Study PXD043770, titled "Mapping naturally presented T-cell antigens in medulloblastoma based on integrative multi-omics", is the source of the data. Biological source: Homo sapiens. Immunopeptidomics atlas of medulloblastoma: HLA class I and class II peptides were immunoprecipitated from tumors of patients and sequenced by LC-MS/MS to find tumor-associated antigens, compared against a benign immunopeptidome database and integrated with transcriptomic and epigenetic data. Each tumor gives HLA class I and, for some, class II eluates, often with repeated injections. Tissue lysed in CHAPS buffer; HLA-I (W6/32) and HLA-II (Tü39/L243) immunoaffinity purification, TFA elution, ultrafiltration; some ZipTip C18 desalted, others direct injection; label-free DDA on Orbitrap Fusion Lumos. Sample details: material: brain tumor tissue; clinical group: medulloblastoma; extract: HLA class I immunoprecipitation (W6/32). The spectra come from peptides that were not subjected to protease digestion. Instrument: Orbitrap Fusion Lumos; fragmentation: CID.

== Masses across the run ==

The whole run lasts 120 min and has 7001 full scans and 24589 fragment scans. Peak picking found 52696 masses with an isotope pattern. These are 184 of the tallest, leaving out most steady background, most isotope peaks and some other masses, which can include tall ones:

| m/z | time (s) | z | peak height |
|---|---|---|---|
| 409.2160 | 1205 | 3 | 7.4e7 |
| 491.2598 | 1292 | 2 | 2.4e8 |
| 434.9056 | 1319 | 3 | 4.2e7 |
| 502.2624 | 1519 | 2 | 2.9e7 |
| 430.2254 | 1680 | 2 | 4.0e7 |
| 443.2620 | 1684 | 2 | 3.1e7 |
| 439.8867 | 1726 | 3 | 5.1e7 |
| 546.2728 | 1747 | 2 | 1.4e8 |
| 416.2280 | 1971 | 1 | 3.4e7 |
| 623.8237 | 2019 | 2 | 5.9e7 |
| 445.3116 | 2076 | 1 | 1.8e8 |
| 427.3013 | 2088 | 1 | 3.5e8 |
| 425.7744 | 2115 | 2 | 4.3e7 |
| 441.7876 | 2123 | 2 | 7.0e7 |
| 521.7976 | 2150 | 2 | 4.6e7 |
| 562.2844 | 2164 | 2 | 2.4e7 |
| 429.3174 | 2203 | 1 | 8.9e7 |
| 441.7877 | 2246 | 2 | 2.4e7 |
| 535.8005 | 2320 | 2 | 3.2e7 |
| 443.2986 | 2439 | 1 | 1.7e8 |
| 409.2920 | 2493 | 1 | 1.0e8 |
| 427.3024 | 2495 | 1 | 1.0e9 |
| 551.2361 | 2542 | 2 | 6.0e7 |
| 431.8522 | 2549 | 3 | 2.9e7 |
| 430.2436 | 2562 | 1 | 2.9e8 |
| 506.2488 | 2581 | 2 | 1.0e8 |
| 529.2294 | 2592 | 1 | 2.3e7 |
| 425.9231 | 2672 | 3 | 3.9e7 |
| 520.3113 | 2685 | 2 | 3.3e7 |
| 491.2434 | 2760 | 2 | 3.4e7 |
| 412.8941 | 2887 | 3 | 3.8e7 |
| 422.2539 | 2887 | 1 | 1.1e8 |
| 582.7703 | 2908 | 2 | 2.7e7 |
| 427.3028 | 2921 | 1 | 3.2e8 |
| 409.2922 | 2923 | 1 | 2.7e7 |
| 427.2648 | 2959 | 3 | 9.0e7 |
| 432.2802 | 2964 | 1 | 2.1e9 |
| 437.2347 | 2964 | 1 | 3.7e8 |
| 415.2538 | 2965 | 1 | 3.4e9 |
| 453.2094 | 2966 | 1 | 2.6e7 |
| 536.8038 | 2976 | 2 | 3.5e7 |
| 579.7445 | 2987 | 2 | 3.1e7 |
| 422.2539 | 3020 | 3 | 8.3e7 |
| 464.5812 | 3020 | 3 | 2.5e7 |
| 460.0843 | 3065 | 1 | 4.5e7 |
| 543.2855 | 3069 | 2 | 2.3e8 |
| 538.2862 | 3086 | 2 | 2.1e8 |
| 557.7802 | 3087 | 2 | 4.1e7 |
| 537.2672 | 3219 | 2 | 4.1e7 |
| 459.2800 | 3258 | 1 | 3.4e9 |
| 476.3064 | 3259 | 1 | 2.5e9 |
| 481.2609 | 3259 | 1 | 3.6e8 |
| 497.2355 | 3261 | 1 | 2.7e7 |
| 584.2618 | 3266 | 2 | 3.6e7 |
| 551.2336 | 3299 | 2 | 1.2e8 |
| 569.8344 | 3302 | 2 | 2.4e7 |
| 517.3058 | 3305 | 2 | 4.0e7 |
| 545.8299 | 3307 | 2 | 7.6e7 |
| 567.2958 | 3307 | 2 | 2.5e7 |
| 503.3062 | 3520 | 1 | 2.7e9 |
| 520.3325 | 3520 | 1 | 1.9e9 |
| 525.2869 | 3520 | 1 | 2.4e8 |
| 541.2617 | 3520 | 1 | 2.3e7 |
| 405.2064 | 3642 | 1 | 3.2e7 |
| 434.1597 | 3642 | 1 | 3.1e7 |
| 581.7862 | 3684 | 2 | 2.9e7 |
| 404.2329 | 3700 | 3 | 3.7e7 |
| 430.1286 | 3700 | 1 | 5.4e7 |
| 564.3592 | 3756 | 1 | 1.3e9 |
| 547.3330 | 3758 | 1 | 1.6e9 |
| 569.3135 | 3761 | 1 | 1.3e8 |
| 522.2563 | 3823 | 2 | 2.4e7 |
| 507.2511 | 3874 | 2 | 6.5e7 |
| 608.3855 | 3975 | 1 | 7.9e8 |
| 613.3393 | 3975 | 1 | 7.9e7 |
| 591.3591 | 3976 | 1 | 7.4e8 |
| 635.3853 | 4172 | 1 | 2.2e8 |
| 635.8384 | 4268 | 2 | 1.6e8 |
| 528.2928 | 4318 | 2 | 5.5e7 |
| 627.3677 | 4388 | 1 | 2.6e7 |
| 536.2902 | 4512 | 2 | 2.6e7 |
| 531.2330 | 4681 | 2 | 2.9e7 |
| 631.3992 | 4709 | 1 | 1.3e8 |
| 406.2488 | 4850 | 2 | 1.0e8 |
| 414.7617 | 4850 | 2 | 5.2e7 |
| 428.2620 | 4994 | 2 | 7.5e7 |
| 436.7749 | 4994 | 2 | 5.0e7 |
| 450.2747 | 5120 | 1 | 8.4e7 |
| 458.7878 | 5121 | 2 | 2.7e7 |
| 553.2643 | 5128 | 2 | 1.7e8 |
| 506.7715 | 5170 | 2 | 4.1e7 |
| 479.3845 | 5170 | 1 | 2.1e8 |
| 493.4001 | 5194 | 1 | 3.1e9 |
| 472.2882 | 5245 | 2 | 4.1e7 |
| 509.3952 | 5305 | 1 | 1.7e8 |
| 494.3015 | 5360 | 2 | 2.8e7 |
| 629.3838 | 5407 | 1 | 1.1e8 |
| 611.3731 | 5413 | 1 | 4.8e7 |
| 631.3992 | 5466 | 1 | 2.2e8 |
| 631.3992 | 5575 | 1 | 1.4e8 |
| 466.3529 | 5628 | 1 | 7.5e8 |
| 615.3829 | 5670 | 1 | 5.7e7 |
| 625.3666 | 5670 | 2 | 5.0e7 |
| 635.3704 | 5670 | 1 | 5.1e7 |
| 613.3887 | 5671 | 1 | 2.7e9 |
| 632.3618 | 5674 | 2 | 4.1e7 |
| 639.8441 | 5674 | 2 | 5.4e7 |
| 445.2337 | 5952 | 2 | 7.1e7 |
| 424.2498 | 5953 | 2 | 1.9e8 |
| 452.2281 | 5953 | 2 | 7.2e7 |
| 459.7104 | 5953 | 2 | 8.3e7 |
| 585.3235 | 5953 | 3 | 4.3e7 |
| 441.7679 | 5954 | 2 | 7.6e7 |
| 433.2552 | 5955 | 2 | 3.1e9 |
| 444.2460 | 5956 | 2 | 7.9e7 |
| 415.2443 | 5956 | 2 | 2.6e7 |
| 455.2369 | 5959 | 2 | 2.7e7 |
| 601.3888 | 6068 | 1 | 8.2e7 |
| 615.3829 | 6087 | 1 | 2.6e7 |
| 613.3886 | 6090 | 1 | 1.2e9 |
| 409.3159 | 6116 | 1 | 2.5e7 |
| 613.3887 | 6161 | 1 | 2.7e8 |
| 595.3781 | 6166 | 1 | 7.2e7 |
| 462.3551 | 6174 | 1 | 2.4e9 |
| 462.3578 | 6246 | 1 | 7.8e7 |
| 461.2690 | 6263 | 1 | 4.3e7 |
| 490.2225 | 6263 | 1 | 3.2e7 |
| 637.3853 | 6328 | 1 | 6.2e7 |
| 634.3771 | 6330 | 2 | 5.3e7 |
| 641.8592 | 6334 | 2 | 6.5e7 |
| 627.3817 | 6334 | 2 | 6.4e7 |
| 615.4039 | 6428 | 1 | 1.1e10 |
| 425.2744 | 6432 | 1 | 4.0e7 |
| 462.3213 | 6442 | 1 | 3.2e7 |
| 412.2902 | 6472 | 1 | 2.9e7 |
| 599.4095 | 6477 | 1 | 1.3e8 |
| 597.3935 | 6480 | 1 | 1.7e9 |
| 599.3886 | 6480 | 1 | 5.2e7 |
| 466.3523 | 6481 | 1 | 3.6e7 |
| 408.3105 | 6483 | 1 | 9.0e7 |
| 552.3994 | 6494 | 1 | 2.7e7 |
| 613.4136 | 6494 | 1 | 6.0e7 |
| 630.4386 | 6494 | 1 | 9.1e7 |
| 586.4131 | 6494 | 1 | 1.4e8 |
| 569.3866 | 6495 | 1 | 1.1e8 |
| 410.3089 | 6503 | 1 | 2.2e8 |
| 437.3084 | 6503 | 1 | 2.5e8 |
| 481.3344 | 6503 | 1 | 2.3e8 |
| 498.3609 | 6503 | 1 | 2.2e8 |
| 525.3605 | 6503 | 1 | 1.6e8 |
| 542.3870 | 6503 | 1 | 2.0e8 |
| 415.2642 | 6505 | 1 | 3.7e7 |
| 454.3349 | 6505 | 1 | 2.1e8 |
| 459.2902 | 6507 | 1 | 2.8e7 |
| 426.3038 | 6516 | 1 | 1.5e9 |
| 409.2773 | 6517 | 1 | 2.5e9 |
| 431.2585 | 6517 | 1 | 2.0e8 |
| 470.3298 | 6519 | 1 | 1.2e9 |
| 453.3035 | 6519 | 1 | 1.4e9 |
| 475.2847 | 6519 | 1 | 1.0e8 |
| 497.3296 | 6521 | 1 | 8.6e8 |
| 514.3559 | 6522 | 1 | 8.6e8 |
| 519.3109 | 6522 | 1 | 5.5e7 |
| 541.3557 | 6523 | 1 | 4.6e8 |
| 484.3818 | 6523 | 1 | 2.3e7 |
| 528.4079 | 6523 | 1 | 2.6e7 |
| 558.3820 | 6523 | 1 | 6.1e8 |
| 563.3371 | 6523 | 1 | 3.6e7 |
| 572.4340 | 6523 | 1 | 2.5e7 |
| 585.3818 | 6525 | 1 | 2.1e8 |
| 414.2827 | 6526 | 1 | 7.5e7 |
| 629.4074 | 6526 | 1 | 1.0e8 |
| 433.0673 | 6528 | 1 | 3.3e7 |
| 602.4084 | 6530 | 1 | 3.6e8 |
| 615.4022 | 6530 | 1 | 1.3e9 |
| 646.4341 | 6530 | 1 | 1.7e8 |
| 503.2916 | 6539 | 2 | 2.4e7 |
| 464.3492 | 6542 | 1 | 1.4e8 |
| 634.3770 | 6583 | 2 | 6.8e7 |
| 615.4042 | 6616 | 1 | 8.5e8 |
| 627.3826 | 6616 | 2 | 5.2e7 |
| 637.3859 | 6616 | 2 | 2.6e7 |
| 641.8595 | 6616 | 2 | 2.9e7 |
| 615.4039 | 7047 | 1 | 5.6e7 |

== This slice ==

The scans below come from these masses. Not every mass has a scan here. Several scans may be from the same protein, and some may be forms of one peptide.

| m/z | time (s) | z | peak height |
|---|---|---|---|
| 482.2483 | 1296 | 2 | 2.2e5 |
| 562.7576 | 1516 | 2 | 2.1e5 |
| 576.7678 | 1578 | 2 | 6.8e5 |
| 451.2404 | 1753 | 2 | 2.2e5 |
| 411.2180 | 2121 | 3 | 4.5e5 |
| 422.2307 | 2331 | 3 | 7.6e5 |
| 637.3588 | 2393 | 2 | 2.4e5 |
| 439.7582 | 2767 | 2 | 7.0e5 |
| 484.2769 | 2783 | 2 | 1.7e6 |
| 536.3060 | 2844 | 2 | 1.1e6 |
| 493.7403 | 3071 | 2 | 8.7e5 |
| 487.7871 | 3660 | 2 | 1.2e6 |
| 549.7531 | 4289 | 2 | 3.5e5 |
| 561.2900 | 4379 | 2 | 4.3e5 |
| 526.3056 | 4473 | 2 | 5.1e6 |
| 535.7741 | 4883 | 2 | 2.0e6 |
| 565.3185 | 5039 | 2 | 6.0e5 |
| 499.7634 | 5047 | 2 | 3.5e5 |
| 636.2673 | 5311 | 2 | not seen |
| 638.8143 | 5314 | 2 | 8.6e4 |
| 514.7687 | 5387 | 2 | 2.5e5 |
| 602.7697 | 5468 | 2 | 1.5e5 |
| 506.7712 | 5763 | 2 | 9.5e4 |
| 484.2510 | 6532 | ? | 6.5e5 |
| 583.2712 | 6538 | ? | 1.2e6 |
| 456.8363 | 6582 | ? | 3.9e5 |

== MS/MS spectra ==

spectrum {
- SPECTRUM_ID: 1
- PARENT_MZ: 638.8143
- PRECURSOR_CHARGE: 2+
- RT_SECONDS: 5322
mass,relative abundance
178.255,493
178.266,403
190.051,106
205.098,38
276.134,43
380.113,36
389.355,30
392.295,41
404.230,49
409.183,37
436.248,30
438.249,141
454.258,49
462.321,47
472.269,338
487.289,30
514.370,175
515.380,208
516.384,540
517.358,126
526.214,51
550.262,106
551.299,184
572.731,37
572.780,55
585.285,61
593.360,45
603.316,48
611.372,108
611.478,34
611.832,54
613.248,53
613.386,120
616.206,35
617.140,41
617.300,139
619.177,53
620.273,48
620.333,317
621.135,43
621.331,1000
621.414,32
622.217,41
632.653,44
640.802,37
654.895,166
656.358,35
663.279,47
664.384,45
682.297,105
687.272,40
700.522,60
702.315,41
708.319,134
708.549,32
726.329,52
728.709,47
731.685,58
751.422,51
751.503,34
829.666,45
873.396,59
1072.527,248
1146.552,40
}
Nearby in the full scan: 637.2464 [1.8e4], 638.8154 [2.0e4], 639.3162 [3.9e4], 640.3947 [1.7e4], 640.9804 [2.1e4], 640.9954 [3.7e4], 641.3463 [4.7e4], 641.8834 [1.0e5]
Suggested sequence: (-17.03)-QEVDASIFKAW
Confidence: good, 90%
Matched peaks:
  205.098 y1
  276.134 y2
  404.230 y3
  551.299 y4
  664.384 y5
  751.422 y6
  526.214 b5
  613.248 b6
  726.329 b7
  873.396 b8
  1072.527 b10
  708.319 b7-H2O

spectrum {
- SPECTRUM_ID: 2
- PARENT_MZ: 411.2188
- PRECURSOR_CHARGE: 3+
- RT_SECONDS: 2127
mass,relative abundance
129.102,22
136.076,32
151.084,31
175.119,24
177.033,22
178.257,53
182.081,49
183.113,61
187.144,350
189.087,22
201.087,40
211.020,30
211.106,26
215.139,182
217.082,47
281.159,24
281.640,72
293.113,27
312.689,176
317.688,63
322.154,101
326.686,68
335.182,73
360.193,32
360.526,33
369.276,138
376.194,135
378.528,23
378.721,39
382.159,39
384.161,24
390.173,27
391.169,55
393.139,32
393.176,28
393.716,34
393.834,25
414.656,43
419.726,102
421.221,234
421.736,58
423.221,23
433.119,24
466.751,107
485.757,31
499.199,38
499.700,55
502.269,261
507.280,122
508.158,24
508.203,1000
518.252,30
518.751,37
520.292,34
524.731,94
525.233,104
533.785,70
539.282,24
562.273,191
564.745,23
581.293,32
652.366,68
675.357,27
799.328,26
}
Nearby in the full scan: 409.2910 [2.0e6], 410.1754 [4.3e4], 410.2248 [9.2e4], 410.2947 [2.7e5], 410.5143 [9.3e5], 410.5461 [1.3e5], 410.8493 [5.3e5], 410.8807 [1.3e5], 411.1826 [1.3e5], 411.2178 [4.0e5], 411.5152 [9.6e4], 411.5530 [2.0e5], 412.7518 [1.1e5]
Suggested sequence: EVAEKIWSNR
Confidence: firm, 99%
Matched peaks:
  175.119 y1
  376.194 y3
  562.273 y4
  281.640 y4 2+
  675.357 y5
  466.751 y7 2+
  502.269 y8 2+
  335.182 y8 3+
  393.716 y6-NH3 2+
  211.106 b2-H2O
  539.282 b5-H2O
  652.366 b6-H2O
  326.686 b6-H2O 2+
  419.726 b7-H2O 2+

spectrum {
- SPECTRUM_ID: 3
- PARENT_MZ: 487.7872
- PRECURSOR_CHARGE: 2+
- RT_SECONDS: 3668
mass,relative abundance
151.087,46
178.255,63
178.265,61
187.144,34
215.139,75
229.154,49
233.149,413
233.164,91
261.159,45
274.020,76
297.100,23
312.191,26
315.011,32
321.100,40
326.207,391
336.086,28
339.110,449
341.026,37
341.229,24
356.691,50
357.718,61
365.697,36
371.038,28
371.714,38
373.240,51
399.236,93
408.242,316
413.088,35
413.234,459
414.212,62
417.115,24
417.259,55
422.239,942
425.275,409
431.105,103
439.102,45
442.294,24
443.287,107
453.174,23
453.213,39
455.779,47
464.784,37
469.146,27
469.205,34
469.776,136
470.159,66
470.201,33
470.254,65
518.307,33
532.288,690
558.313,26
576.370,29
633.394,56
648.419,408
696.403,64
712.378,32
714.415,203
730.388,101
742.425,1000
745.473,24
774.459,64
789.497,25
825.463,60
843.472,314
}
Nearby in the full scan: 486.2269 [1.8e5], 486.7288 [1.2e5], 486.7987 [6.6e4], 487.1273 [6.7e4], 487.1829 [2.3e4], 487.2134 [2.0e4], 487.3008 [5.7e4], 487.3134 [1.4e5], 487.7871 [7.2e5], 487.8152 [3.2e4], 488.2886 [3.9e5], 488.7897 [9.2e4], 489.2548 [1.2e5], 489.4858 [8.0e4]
Suggested sequence: FIRDPLTL
Confidence: firm, 98%
Matched peaks:
  233.149 y2
  443.287 y4
  558.313 y5
  714.415 y6
  261.159 b2
  417.259 b3
  532.288 b4
  742.425 b6
  371.714 b6 2+
  843.472 b7
  422.239 b7 2+
  215.139 y2-H2O
  425.275 y4-H2O
  696.403 y6-H2O
  825.463 b7-H2O
  413.234 b7-H2O 2+
  233.164 a2
  312.191 PLT internal

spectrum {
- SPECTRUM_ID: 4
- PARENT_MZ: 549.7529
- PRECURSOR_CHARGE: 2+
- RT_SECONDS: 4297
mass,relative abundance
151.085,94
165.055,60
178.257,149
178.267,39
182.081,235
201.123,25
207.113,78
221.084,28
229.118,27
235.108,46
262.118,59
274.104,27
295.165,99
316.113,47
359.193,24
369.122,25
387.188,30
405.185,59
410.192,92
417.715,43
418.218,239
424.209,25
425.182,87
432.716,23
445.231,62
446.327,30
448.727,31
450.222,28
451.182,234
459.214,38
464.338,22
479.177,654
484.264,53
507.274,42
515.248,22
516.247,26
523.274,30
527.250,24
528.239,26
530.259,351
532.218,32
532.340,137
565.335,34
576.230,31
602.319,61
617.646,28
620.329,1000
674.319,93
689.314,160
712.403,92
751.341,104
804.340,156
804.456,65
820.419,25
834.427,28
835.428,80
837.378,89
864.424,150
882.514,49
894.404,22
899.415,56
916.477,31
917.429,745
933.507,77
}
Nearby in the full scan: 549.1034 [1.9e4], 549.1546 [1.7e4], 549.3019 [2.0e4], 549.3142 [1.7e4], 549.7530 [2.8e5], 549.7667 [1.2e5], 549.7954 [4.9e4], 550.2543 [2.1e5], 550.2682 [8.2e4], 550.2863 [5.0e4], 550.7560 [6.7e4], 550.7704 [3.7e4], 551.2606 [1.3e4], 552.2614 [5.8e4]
Suggested sequence: AEDYPIDLY
Confidence: firm, 99%
Matched peaks:
  182.081 y1
  295.165 y2
  410.192 y3
  523.274 y4
  620.329 y5
  316.113 b3
  479.177 b4
  576.230 b5
  689.314 b6
  804.340 b7
  917.429 b8
  602.319 y5-H2O
  899.415 b8-H2O
  451.182 a4
  201.123 ID-CO internal
  229.118 ID internal

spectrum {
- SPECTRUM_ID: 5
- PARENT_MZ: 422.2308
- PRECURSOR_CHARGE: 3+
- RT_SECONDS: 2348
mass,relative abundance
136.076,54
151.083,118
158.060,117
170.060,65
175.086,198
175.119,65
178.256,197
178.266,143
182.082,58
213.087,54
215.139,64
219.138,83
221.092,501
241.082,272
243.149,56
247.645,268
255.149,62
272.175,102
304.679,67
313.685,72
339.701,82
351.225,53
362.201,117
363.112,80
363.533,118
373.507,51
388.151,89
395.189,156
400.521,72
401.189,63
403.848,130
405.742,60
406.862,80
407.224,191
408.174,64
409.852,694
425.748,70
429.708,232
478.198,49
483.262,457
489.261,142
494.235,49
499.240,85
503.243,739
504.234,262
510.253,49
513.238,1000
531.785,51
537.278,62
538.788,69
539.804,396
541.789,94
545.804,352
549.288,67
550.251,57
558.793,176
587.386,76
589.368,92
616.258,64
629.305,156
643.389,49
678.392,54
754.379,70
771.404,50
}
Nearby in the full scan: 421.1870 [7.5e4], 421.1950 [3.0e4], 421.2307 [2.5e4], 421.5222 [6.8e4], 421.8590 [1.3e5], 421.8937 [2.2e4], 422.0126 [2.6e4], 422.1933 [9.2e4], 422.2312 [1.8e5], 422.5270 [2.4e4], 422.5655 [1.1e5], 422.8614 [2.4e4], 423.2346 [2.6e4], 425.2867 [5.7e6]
Suggested sequence: WLDKIDRRY
Confidence: firm, 99%
Matched peaks:
  182.082 y1
  247.645 y3 2+
  425.748 y6 2+
  483.262 y7 2+
  539.804 y8 2+
  771.404 b6
  754.379 b6-NH3
  272.175 a2
  136.076 immonium Y

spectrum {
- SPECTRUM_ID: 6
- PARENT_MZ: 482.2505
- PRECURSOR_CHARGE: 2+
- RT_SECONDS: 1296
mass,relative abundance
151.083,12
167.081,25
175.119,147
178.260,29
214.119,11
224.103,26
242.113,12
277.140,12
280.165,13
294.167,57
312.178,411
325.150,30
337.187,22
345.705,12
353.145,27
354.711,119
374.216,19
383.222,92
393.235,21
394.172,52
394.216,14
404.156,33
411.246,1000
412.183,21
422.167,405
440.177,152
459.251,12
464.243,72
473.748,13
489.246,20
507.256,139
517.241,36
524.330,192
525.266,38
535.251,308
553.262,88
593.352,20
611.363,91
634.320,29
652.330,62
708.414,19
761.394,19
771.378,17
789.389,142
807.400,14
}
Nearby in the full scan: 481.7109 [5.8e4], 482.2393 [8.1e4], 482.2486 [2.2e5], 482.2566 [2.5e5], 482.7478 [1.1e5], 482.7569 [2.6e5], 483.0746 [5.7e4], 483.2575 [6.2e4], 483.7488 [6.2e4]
Suggested sequence: HNMGIVHR
Confidence: fair, 65%
Lower-ranked matches: other (speculative, 35%)
Matched peaks:
  175.119 y1
  312.178 y2
  411.246 y3
  524.330 y4
  440.177 b4
  553.262 b5
  652.330 b6
  789.389 b7
  294.167 y2-H2O
  393.235 y3-H2O
  394.216 y3-NH3
  422.167 b4-H2O
  535.251 b5-H2O
  634.320 b6-H2O
  771.378 b7-H2O
  525.266 a5
  761.394 a7

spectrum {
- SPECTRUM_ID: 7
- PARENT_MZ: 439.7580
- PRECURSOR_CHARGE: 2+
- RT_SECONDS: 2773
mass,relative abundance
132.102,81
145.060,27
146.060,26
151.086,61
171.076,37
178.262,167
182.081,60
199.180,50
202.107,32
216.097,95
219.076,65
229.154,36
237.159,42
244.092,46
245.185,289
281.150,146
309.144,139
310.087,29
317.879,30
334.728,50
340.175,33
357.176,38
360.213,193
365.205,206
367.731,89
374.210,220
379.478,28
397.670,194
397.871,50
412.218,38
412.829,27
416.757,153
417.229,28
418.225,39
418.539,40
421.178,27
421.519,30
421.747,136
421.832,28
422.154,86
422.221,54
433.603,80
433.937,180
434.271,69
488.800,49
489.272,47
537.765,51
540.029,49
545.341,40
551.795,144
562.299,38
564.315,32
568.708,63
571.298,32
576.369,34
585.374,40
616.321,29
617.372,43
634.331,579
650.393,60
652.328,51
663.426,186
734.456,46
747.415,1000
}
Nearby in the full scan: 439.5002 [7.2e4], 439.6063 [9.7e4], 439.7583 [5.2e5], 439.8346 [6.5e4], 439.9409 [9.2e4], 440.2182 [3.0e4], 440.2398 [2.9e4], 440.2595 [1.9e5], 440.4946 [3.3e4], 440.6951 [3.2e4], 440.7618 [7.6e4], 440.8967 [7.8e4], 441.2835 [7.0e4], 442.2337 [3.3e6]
Suggested sequence: SGAPHAILL
Confidence: firm, 98%
Matched peaks:
  132.102 y1
  245.185 y2
  734.456 y7
  367.731 y7 2+
  145.060 b2
  216.097 b3
  634.331 b7
  747.415 b8
  374.210 b8 2+
  616.321 b7-H2O
  365.205 b8-H2O 2+

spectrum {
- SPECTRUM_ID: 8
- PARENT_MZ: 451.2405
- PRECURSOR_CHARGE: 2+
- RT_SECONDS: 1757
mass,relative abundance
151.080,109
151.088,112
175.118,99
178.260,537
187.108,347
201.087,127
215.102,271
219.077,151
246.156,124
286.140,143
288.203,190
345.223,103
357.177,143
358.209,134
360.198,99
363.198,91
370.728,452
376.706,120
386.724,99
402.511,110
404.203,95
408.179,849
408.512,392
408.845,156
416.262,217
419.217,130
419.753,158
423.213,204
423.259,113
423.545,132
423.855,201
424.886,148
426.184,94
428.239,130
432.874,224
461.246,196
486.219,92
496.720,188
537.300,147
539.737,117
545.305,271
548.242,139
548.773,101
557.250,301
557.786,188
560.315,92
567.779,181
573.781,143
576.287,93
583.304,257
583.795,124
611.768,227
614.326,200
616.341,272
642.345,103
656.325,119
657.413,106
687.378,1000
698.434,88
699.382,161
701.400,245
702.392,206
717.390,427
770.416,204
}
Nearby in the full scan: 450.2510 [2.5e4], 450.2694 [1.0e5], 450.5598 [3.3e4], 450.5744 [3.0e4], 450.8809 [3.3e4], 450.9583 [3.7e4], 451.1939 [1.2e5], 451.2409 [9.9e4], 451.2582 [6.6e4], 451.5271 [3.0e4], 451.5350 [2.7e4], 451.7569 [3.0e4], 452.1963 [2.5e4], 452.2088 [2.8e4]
Suggested sequence: DVAAEAVAR
Confidence: firm, 99%
Matched peaks:
  175.118 y1
  246.156 y2
  345.223 y3
  416.262 y4
  545.305 y5
  616.341 y6
  687.378 y7
  215.102 b2
  286.140 b3
  357.177 b4
  486.219 b5
  557.250 b6
  656.325 b7
  187.108 a2

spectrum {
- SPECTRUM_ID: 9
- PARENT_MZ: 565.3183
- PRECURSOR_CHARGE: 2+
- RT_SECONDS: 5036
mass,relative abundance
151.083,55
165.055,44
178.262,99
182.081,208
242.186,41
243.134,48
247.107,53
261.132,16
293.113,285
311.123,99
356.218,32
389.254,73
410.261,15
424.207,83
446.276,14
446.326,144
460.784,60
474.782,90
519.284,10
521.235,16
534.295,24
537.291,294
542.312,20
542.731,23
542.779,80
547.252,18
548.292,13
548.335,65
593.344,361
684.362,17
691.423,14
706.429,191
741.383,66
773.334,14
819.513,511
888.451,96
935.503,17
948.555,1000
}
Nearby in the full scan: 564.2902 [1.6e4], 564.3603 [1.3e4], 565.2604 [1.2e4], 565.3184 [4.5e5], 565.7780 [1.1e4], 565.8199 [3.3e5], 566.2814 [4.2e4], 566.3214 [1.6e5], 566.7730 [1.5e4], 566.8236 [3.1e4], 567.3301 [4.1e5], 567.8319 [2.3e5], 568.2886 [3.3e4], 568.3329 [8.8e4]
Suggested sequence: KLFGFLLEY
Confidence: firm, 99%
Matched peaks:
  182.081 y1
  311.123 y2
  424.207 y3
  537.291 y4
  684.362 y5
  741.383 y6
  888.451 y7
  242.186 b2
  389.254 b3
  446.276 b4
  593.344 b5
  706.429 b6
  819.513 b7
  410.261 b7 2+
  948.555 b8
  474.782 b8 2+
  293.113 y2-H2O
  519.284 y4-H2O
  243.134 LE internal
  356.218 LLE internal

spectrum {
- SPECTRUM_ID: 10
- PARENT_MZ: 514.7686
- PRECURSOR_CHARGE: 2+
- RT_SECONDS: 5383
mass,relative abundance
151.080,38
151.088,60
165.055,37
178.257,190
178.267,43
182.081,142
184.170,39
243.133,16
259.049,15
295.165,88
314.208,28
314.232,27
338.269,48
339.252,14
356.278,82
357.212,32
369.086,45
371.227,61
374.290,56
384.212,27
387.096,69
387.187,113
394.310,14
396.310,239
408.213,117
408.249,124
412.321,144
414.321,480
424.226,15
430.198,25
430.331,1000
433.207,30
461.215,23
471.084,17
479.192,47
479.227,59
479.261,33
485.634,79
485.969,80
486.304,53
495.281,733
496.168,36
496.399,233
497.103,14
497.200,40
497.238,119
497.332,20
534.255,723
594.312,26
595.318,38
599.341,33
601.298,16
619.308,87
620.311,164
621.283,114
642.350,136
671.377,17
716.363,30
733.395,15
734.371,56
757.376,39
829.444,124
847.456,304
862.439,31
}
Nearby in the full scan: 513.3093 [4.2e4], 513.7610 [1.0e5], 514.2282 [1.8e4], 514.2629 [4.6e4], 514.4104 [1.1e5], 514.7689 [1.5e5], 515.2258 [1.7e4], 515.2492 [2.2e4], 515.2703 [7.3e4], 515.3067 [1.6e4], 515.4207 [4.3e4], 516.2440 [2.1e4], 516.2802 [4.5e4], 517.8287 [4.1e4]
Suggested sequence: GTLDFSLLY
Confidence: firm, 99%
Matched peaks:
  182.081 y1
  295.165 y2
  408.249 y3
  495.281 y4
  642.350 y5
  757.376 y6
  387.187 b4
  534.255 b5
  621.283 b6
  734.371 b7
  847.456 b8
  716.363 b7-H2O
  829.444 b8-H2O
  314.208 SLL internal
Likely co-fragmented peptide: GEVFSVLEF [z=2] - y3 408.213, b4 433.207, y5 594.312, b6 619.308

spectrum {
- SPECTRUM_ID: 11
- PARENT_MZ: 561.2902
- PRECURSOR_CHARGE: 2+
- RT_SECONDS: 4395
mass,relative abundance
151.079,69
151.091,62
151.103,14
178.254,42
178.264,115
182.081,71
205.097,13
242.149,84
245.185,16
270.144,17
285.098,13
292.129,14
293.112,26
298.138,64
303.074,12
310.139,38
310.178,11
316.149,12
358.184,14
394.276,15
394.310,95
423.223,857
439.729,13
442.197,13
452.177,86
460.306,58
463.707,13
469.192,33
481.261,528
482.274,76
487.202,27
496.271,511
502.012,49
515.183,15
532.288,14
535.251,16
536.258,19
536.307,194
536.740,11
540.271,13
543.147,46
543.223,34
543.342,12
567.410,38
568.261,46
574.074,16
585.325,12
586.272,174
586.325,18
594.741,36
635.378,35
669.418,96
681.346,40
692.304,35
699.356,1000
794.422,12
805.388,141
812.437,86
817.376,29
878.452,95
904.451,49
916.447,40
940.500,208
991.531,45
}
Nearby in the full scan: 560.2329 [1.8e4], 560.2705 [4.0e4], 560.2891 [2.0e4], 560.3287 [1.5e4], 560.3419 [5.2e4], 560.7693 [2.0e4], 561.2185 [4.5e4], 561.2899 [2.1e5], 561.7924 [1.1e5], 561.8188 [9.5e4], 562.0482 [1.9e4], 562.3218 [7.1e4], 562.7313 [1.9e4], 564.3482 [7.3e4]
Suggested sequence: EEVEVILQY
Confidence: firm, 99%
Matched peaks:
  182.081 y1
  310.139 y2
  423.223 y3
  536.307 y4
  635.378 y5
  487.202 b4
  586.272 b5
  699.356 b6
  812.437 b7
  940.500 b8
  292.129 y2-H2O
  293.112 y2-NH3
  469.192 b4-H2O
  568.261 b5-H2O
  681.346 b6-H2O
  794.422 b7-H2O
  242.149 LQ internal

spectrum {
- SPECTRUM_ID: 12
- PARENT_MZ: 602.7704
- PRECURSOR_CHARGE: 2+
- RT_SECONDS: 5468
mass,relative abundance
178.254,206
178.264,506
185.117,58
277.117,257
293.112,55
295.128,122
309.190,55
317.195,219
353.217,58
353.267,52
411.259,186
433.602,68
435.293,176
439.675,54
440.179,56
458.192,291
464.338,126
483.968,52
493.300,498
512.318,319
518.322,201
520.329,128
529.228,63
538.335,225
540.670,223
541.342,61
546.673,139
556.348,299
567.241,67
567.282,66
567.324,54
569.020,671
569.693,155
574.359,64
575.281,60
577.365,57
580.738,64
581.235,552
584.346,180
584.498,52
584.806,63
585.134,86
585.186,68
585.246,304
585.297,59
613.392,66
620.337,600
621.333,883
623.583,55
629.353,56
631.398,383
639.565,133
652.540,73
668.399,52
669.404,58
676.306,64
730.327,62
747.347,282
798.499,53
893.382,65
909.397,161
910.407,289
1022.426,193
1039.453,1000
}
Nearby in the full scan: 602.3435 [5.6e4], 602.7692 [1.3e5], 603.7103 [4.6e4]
Suggested sequence: LFWDNAYEF
Confidence: firm, 99%
Matched peaks:
  295.128 y2
  458.192 y3
  529.228 y4
  676.306 b5
  747.347 b6
  910.407 b7
  1039.453 b8
  277.117 y2-H2O
  440.179 y3-H2O
  730.327 b6-NH3
  893.382 b7-NH3
  1022.426 b8-NH3

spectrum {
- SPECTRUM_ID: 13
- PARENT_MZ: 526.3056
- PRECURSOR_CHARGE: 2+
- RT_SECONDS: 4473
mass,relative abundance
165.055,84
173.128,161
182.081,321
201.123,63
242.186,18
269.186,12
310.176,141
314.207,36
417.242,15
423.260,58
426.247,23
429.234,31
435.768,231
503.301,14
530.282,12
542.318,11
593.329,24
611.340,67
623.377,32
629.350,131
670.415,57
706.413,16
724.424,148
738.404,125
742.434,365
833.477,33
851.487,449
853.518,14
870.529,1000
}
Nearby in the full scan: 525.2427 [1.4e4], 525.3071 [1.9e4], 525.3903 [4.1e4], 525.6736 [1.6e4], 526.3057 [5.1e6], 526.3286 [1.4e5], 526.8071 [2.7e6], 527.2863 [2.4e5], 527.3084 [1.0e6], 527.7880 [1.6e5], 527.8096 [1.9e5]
Suggested sequence: SILDTVIKY
Confidence: tentative, 50%
Lower-ranked matches: SILDTVLKY (tentative, 50%)
Matched peaks, assuming the first:
  182.081 y1
  310.176 y2
  423.260 y3
  623.377 y5
  738.404 y6
  851.487 y7
  426.247 y7 2+
  201.123 b2
  314.207 b3
  429.234 b4
  530.282 b5
  629.350 b6
  742.434 b7
  870.529 b8
  435.768 b8 2+
  833.477 y7-H2O
  417.242 y7-H2O 2+
  611.340 b6-H2O
  724.424 b7-H2O
  173.128 a2
  242.186 IK internal

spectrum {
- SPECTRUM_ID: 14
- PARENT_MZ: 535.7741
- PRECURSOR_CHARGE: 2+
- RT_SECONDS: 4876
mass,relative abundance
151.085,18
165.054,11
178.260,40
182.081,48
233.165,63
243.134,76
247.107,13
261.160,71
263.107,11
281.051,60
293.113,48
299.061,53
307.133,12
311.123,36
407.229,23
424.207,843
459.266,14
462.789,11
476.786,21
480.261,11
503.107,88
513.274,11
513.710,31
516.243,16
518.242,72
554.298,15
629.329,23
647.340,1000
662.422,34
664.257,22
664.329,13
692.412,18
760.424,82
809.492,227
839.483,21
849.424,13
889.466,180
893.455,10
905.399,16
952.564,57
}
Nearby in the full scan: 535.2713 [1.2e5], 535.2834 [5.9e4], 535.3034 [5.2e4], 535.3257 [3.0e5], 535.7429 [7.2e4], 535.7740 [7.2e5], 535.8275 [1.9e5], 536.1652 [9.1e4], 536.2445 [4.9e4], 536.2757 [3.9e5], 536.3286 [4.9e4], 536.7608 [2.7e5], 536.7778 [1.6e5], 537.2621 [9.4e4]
Suggested sequence: LFSDAILEY
Confidence: firm, 98%
Matched peaks:
  182.081 y1
  311.123 y2
  424.207 y3
  261.160 b2
  647.340 b6
  760.424 b7
  889.466 b8
  293.113 y2-H2O
  516.243 b5-H2O
  629.329 b6-H2O
  233.165 a2
  243.134 LE internal
Likely co-fragmented peptide: DENSAFLQF [z=2] - y3 407.229, y4 554.298, b6 664.257, b8 905.399

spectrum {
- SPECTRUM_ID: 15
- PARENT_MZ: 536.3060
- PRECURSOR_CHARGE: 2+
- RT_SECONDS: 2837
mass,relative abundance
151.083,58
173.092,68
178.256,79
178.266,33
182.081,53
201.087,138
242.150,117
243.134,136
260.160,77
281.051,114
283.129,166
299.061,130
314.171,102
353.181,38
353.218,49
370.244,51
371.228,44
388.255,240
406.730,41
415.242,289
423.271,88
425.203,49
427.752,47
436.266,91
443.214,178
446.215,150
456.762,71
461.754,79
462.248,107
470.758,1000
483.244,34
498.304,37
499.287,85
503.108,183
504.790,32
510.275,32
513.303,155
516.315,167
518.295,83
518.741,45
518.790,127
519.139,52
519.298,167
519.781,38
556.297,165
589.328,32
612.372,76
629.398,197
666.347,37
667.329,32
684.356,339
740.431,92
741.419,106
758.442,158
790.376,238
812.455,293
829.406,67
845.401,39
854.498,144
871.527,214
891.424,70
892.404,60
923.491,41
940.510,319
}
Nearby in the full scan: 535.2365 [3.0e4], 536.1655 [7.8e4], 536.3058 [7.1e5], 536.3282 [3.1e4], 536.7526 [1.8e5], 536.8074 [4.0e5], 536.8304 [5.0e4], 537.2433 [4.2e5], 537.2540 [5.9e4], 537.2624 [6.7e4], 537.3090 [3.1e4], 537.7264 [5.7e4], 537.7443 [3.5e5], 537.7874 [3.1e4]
Suggested sequence: AELELQKQL
Confidence: firm, 99%
Matched peaks:
  260.160 y2
  388.255 y3
  516.315 y4
  629.398 y5
  758.442 y6
  871.527 y7
  436.266 y7 2+
  201.087 b2
  314.171 b3
  443.214 b4
  556.297 b5
  684.356 b6
  812.455 b7
  406.730 b7 2+
  940.510 b8
  470.758 b8 2+
  242.150 y2-H2O
  243.134 y2-NH3
  370.244 y3-H2O
  371.228 y3-NH3
  498.304 y4-H2O
  499.287 y4-NH3
  612.372 y5-NH3
  740.431 y6-H2O
  741.419 y6-NH3
  854.498 y7-NH3
  427.752 y7-NH3 2+
  425.203 b4-H2O
  666.347 b6-H2O
  667.329 b6-NH3
  923.491 b8-NH3
  461.754 b8-H2O 2+
  462.248 b8-NH3 2+
  173.092 a2

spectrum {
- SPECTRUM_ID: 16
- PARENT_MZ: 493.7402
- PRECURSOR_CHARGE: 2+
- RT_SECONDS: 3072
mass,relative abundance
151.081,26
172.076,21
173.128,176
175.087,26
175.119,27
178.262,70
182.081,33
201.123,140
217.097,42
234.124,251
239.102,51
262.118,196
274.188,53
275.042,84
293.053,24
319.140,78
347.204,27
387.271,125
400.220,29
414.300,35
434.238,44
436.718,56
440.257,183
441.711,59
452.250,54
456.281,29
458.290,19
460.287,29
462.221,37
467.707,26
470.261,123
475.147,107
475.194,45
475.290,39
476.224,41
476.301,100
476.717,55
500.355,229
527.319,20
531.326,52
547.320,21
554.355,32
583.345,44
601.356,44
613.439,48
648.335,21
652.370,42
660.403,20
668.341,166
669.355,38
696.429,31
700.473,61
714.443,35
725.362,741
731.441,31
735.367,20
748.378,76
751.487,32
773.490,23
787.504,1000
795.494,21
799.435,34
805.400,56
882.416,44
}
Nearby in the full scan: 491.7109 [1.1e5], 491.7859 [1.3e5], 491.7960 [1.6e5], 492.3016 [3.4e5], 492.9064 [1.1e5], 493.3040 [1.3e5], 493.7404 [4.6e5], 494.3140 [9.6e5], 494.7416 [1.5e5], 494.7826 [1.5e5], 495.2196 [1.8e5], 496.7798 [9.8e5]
Suggested sequence: NFGPKGFGY
Confidence: firm, 99%
Matched peaks:
  182.081 y1
  239.102 y2
  668.341 y6
  725.362 y7
  436.718 y8 2+
  262.118 b2
  319.140 b3
  748.378 b7
  805.400 b8
  234.124 a2
Likely co-fragmented peptide: TVSSLIIVR [z=2] - y1 175.119, b2 201.123, y2 274.188, y3 387.271, y4 500.355, b6 601.356, y5 613.439, y6 700.473, b7 714.443, y7 787.504

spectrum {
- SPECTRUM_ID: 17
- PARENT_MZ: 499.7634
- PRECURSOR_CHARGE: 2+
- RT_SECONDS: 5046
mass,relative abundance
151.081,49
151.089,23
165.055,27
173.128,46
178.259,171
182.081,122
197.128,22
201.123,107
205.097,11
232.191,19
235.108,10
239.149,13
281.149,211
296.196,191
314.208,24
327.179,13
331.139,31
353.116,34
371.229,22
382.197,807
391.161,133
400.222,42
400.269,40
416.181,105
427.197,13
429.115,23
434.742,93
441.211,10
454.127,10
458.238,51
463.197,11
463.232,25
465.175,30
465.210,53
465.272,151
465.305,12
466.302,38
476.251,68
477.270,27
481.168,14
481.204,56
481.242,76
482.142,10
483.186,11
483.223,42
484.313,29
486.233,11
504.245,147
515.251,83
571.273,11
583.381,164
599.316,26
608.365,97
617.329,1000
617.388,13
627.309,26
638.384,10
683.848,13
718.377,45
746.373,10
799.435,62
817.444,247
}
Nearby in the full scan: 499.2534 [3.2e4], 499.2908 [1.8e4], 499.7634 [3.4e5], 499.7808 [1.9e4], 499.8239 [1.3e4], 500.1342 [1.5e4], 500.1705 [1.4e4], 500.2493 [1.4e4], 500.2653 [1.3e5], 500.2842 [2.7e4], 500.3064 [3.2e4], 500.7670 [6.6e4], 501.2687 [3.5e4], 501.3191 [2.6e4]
Suggested sequence: GFADIITVY
Confidence: firm, 99%
Matched peaks:
  182.081 y1
  281.149 y2
  382.197 y3
  608.365 y5
  205.097 b2
  391.161 b4
  504.245 b5
  617.329 b6
  718.377 b7
  817.444 b8
  477.270 y4-H2O
  486.233 b5-H2O
  599.316 b6-H2O
  799.435 b8-H2O
  476.251 a5
  173.128 TV-CO internal
  201.123 TV internal
  296.196 ITV-H2O internal
  314.208 ITV internal

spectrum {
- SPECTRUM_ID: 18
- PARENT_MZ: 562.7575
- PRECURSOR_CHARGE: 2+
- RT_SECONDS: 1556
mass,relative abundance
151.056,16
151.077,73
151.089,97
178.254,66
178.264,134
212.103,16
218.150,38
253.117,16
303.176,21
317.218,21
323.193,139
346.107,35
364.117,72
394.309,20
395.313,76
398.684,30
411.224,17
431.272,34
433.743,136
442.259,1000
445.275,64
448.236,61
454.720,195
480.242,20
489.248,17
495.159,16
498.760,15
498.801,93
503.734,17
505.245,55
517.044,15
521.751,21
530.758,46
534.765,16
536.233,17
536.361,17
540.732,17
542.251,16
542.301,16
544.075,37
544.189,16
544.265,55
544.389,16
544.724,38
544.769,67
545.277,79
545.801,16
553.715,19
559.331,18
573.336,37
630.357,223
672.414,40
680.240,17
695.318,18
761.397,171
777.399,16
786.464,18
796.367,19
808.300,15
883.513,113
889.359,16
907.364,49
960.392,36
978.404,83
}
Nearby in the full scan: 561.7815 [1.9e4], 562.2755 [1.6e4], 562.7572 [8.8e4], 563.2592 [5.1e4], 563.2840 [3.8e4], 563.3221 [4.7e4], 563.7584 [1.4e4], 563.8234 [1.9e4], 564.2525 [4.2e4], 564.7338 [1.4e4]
Suggested sequence: DTM(+15.99)MGQQVAK
Confidence: firm, 99%
Matched peaks:
  218.150 y2
  317.218 y3
  445.275 y4
  573.336 y5
  630.357 y6
  761.397 y7
  454.720 y8 2+
  505.245 y9 2+
  364.117 b3
  495.159 b4
  680.240 b6
  808.300 b7
  907.364 b8
  978.404 b9
  346.107 b3-H2O
  889.359 b8-H2O
  960.392 b9-H2O
  530.758 p-CH4SO 2+

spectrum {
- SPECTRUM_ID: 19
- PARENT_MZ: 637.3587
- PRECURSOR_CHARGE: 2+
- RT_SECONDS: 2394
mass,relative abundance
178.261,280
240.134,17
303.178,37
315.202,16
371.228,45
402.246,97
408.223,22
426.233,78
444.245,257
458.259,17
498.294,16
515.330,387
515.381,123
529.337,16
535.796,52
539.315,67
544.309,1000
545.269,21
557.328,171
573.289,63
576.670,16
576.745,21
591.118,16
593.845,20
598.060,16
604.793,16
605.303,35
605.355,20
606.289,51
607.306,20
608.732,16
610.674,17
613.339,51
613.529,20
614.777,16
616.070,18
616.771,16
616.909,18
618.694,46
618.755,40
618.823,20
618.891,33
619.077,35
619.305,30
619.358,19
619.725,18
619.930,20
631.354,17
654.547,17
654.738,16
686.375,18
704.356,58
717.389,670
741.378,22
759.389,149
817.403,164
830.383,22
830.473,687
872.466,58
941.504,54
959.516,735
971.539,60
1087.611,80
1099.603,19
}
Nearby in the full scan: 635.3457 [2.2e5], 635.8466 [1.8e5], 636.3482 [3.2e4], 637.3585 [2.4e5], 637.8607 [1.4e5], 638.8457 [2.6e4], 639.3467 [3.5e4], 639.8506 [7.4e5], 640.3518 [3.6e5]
Suggested sequence: SVKEISDIVQR
Confidence: firm, 99%
Matched peaks:
  303.178 y2
  402.246 y3
  515.330 y4
  717.389 y6
  830.473 y7
  959.516 y8
  1087.611 y9
  544.309 y9 2+
  593.845 y10 2+
  315.202 b3
  444.245 b4
  557.328 b5
  759.389 b7
  872.466 b8
  971.539 b9
  1099.603 b10
  941.504 y8-H2O
  535.796 y9-NH3 2+
  426.233 b4-H2O
  539.315 b5-H2O
  741.378 b7-H2O
  529.337 a5
  371.228 KEI internal
  458.259 KEIS internal

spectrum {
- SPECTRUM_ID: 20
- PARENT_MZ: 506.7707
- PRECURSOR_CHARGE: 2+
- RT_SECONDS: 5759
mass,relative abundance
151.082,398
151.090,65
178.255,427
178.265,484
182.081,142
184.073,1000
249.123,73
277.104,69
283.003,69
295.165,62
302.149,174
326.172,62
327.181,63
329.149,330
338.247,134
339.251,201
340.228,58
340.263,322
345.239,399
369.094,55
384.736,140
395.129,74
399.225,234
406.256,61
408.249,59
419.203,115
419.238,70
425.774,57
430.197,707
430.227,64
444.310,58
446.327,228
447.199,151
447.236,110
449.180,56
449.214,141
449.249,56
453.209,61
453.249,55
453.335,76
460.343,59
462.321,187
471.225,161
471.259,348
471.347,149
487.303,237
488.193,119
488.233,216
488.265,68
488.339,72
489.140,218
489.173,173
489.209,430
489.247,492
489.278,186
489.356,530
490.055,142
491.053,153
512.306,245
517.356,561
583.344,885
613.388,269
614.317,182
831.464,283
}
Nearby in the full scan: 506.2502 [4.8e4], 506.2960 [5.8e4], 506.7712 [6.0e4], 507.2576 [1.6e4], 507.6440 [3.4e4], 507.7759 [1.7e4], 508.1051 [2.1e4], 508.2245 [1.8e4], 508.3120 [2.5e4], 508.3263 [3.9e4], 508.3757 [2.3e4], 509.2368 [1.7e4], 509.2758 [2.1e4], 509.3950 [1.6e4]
Suggested sequence: GLLDLATFY
Confidence: firm, 99%
Matched peaks:
  182.081 y1
  329.149 y2
  430.197 y3
  614.317 y5
  399.225 b4
  512.306 b5
  583.344 b6
  831.464 b8

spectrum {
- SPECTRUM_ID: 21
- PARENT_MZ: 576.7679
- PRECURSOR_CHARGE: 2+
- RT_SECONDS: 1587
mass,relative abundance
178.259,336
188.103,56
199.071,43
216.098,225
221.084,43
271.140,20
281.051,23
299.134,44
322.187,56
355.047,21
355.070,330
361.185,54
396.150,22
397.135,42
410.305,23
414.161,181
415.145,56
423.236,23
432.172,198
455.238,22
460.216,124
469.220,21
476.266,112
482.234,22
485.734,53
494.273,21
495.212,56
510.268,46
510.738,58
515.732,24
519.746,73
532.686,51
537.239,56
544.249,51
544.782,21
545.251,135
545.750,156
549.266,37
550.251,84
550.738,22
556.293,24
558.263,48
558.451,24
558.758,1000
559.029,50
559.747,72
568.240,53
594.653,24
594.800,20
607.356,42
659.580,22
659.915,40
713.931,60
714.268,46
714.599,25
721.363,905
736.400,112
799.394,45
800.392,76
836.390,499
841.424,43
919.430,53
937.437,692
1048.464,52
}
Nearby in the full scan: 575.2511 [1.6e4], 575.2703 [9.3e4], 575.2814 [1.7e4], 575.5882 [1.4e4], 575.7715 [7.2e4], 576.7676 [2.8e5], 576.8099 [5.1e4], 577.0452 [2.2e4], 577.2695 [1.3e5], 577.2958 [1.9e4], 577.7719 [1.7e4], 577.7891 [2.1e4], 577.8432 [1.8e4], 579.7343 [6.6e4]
Suggested sequence: NTTDPNSTFR
Confidence: firm, 99%
Matched peaks:
  322.187 y2
  423.236 y3
  510.268 y4
  721.363 y6
  361.185 y6 2+
  836.390 y7
  937.437 y8
  469.220 y8 2+
  519.746 y9 2+
  216.098 b2
  432.172 b4
  919.430 y8-H2O
  460.216 y8-H2O 2+
  510.738 y9-H2O 2+
  199.071 b2-NH3
  299.134 b3-H2O
  414.161 b4-H2O
  415.145 b4-NH3
  188.103 a2

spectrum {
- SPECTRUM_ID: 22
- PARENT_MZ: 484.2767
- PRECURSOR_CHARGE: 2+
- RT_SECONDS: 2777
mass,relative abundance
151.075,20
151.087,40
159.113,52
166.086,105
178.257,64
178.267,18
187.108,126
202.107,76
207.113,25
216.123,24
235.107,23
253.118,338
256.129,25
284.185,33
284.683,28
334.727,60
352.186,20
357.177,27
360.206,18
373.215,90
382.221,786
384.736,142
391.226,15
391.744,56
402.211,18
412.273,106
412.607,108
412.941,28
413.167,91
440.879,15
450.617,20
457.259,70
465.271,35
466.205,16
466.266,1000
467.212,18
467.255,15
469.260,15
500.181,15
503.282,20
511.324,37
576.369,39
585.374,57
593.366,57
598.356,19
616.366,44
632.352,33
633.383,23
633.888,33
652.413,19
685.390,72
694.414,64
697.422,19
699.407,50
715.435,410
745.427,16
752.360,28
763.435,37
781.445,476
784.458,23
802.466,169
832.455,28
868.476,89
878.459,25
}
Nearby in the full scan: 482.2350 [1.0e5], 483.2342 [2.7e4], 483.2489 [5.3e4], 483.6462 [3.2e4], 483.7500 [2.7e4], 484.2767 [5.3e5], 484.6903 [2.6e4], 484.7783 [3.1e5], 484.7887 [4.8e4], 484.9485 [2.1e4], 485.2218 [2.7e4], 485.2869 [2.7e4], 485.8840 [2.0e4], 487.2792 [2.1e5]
Suggested sequence: VSSTKLVSF
Confidence: firm, 99%
Matched peaks:
  166.086 y1
  253.118 y2
  352.186 y3
  465.271 y4
  593.366 y5
  694.414 y6
  781.445 y7
  391.226 y7 2+
  868.476 y8
  187.108 b2
  503.282 b5
  616.366 b6
  715.435 b7
  802.466 b8
  235.107 y2-H2O
  763.435 y7-H2O
  382.221 y7-H2O 2+
  256.129 b3-H2O
  357.177 b4-H2O
  598.356 b6-H2O
  697.422 b7-H2O
  784.458 b8-H2O
  159.113 a2

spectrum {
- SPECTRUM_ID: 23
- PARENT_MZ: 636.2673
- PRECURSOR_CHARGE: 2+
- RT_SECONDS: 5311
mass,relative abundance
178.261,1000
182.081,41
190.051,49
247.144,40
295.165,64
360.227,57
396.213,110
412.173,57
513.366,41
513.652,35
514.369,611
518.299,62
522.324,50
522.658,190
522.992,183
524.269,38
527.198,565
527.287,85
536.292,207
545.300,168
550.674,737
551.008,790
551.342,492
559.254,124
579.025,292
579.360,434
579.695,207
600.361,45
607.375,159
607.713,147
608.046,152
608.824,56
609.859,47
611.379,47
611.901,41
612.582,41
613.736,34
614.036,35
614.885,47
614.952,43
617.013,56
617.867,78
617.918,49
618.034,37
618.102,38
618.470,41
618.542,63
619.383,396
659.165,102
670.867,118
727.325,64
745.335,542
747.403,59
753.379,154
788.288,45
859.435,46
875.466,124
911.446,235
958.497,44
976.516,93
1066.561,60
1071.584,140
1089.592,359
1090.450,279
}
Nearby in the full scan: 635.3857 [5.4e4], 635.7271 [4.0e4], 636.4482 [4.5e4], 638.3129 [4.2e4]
Suggested sequence: YFFTWDTEY
Confidence: good, 95%
Matched peaks:
  182.081 y1
  412.173 y3
  527.198 y4
  559.254 b4
  745.335 b5
  1090.450 b8
  727.325 b5-H2O

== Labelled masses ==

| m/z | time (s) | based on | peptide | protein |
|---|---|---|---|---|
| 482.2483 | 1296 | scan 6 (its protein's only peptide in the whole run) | HNMGIVHR (uncertain) | EIF2AK1, if the peptide is right (rests on one peptide) |
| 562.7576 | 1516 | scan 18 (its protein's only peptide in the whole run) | DTM(+15.99)MGQQVAK | PTGR1 (rests on one peptide) |
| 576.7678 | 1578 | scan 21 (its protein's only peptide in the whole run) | NTTDPNSTFR | CLK1 (rests on one peptide) |
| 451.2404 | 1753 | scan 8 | DVAAEAVAR | POMT2 |
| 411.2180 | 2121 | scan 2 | EVAEKIWSNR | ARAP3 |
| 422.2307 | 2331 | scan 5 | WLDKIDRRY | VPS53 |
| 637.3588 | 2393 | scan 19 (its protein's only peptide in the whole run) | SVKEISDIVQR | ABL1 (rests on one peptide) |
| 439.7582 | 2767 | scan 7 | SGAPHAILL | RETSAT |
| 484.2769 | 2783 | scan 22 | VSSTKLVSF | IGF2R |
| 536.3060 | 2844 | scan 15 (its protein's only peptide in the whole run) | AELELQKQL | SART1 (rests on one peptide) |
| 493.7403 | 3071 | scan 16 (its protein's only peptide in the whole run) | NFGPKGFGY | CSRP2 (rests on one peptide) |
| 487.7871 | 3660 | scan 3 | FIRDPLTL | GCLC |
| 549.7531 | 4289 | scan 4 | AEDYPIDLY | ITGB1 |
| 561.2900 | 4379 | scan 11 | EEVEVILQY | ITGB1 |
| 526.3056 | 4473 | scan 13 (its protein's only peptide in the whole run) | SILDTVIKY (I or L uncertain) | CPLX1 (or a close relative) (rests on one peptide) |
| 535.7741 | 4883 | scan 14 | LFSDAILEY | OTULINL |
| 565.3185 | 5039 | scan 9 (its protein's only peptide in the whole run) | KLFGFLLEY | NOP14 (rests on one peptide) |
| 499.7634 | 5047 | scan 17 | GFADIITVY | PRMT2 |
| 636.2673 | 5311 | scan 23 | YFFTWDTEY | IGF2R |
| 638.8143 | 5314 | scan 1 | (-17.03)-QEVDASIFKAW | IRF8 |
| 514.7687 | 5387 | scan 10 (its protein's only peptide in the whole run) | GTLDFSLLY | DOC2B (rests on one peptide) |
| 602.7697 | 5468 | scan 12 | LFWDNAYEF | PRMT2 |
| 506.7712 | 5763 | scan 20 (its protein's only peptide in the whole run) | GLLDLATFY | RCBTB2 (rests on one peptide) |
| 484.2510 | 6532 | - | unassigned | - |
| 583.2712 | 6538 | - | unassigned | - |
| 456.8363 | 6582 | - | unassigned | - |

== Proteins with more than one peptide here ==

- Scans 4 and 11: 2 peptides of Integrin beta-1 (ITGB1, P05556). These scans cover residues 138-146 and 452-460 of its 798 residues.
- Scans 12 and 17: 2 peptides of Protein arginine N-methyltransferase 2 (PRMT2, P55345). These scans cover residues 184-192 and 263-271 of its 433 residues.
- Scans 22 and 23: 2 peptides of Cation-independent mannose-6-phosphate receptor (IGF2R, P11717). These scans cover residues 456-464 and 2472-2480 of its 2491 residues.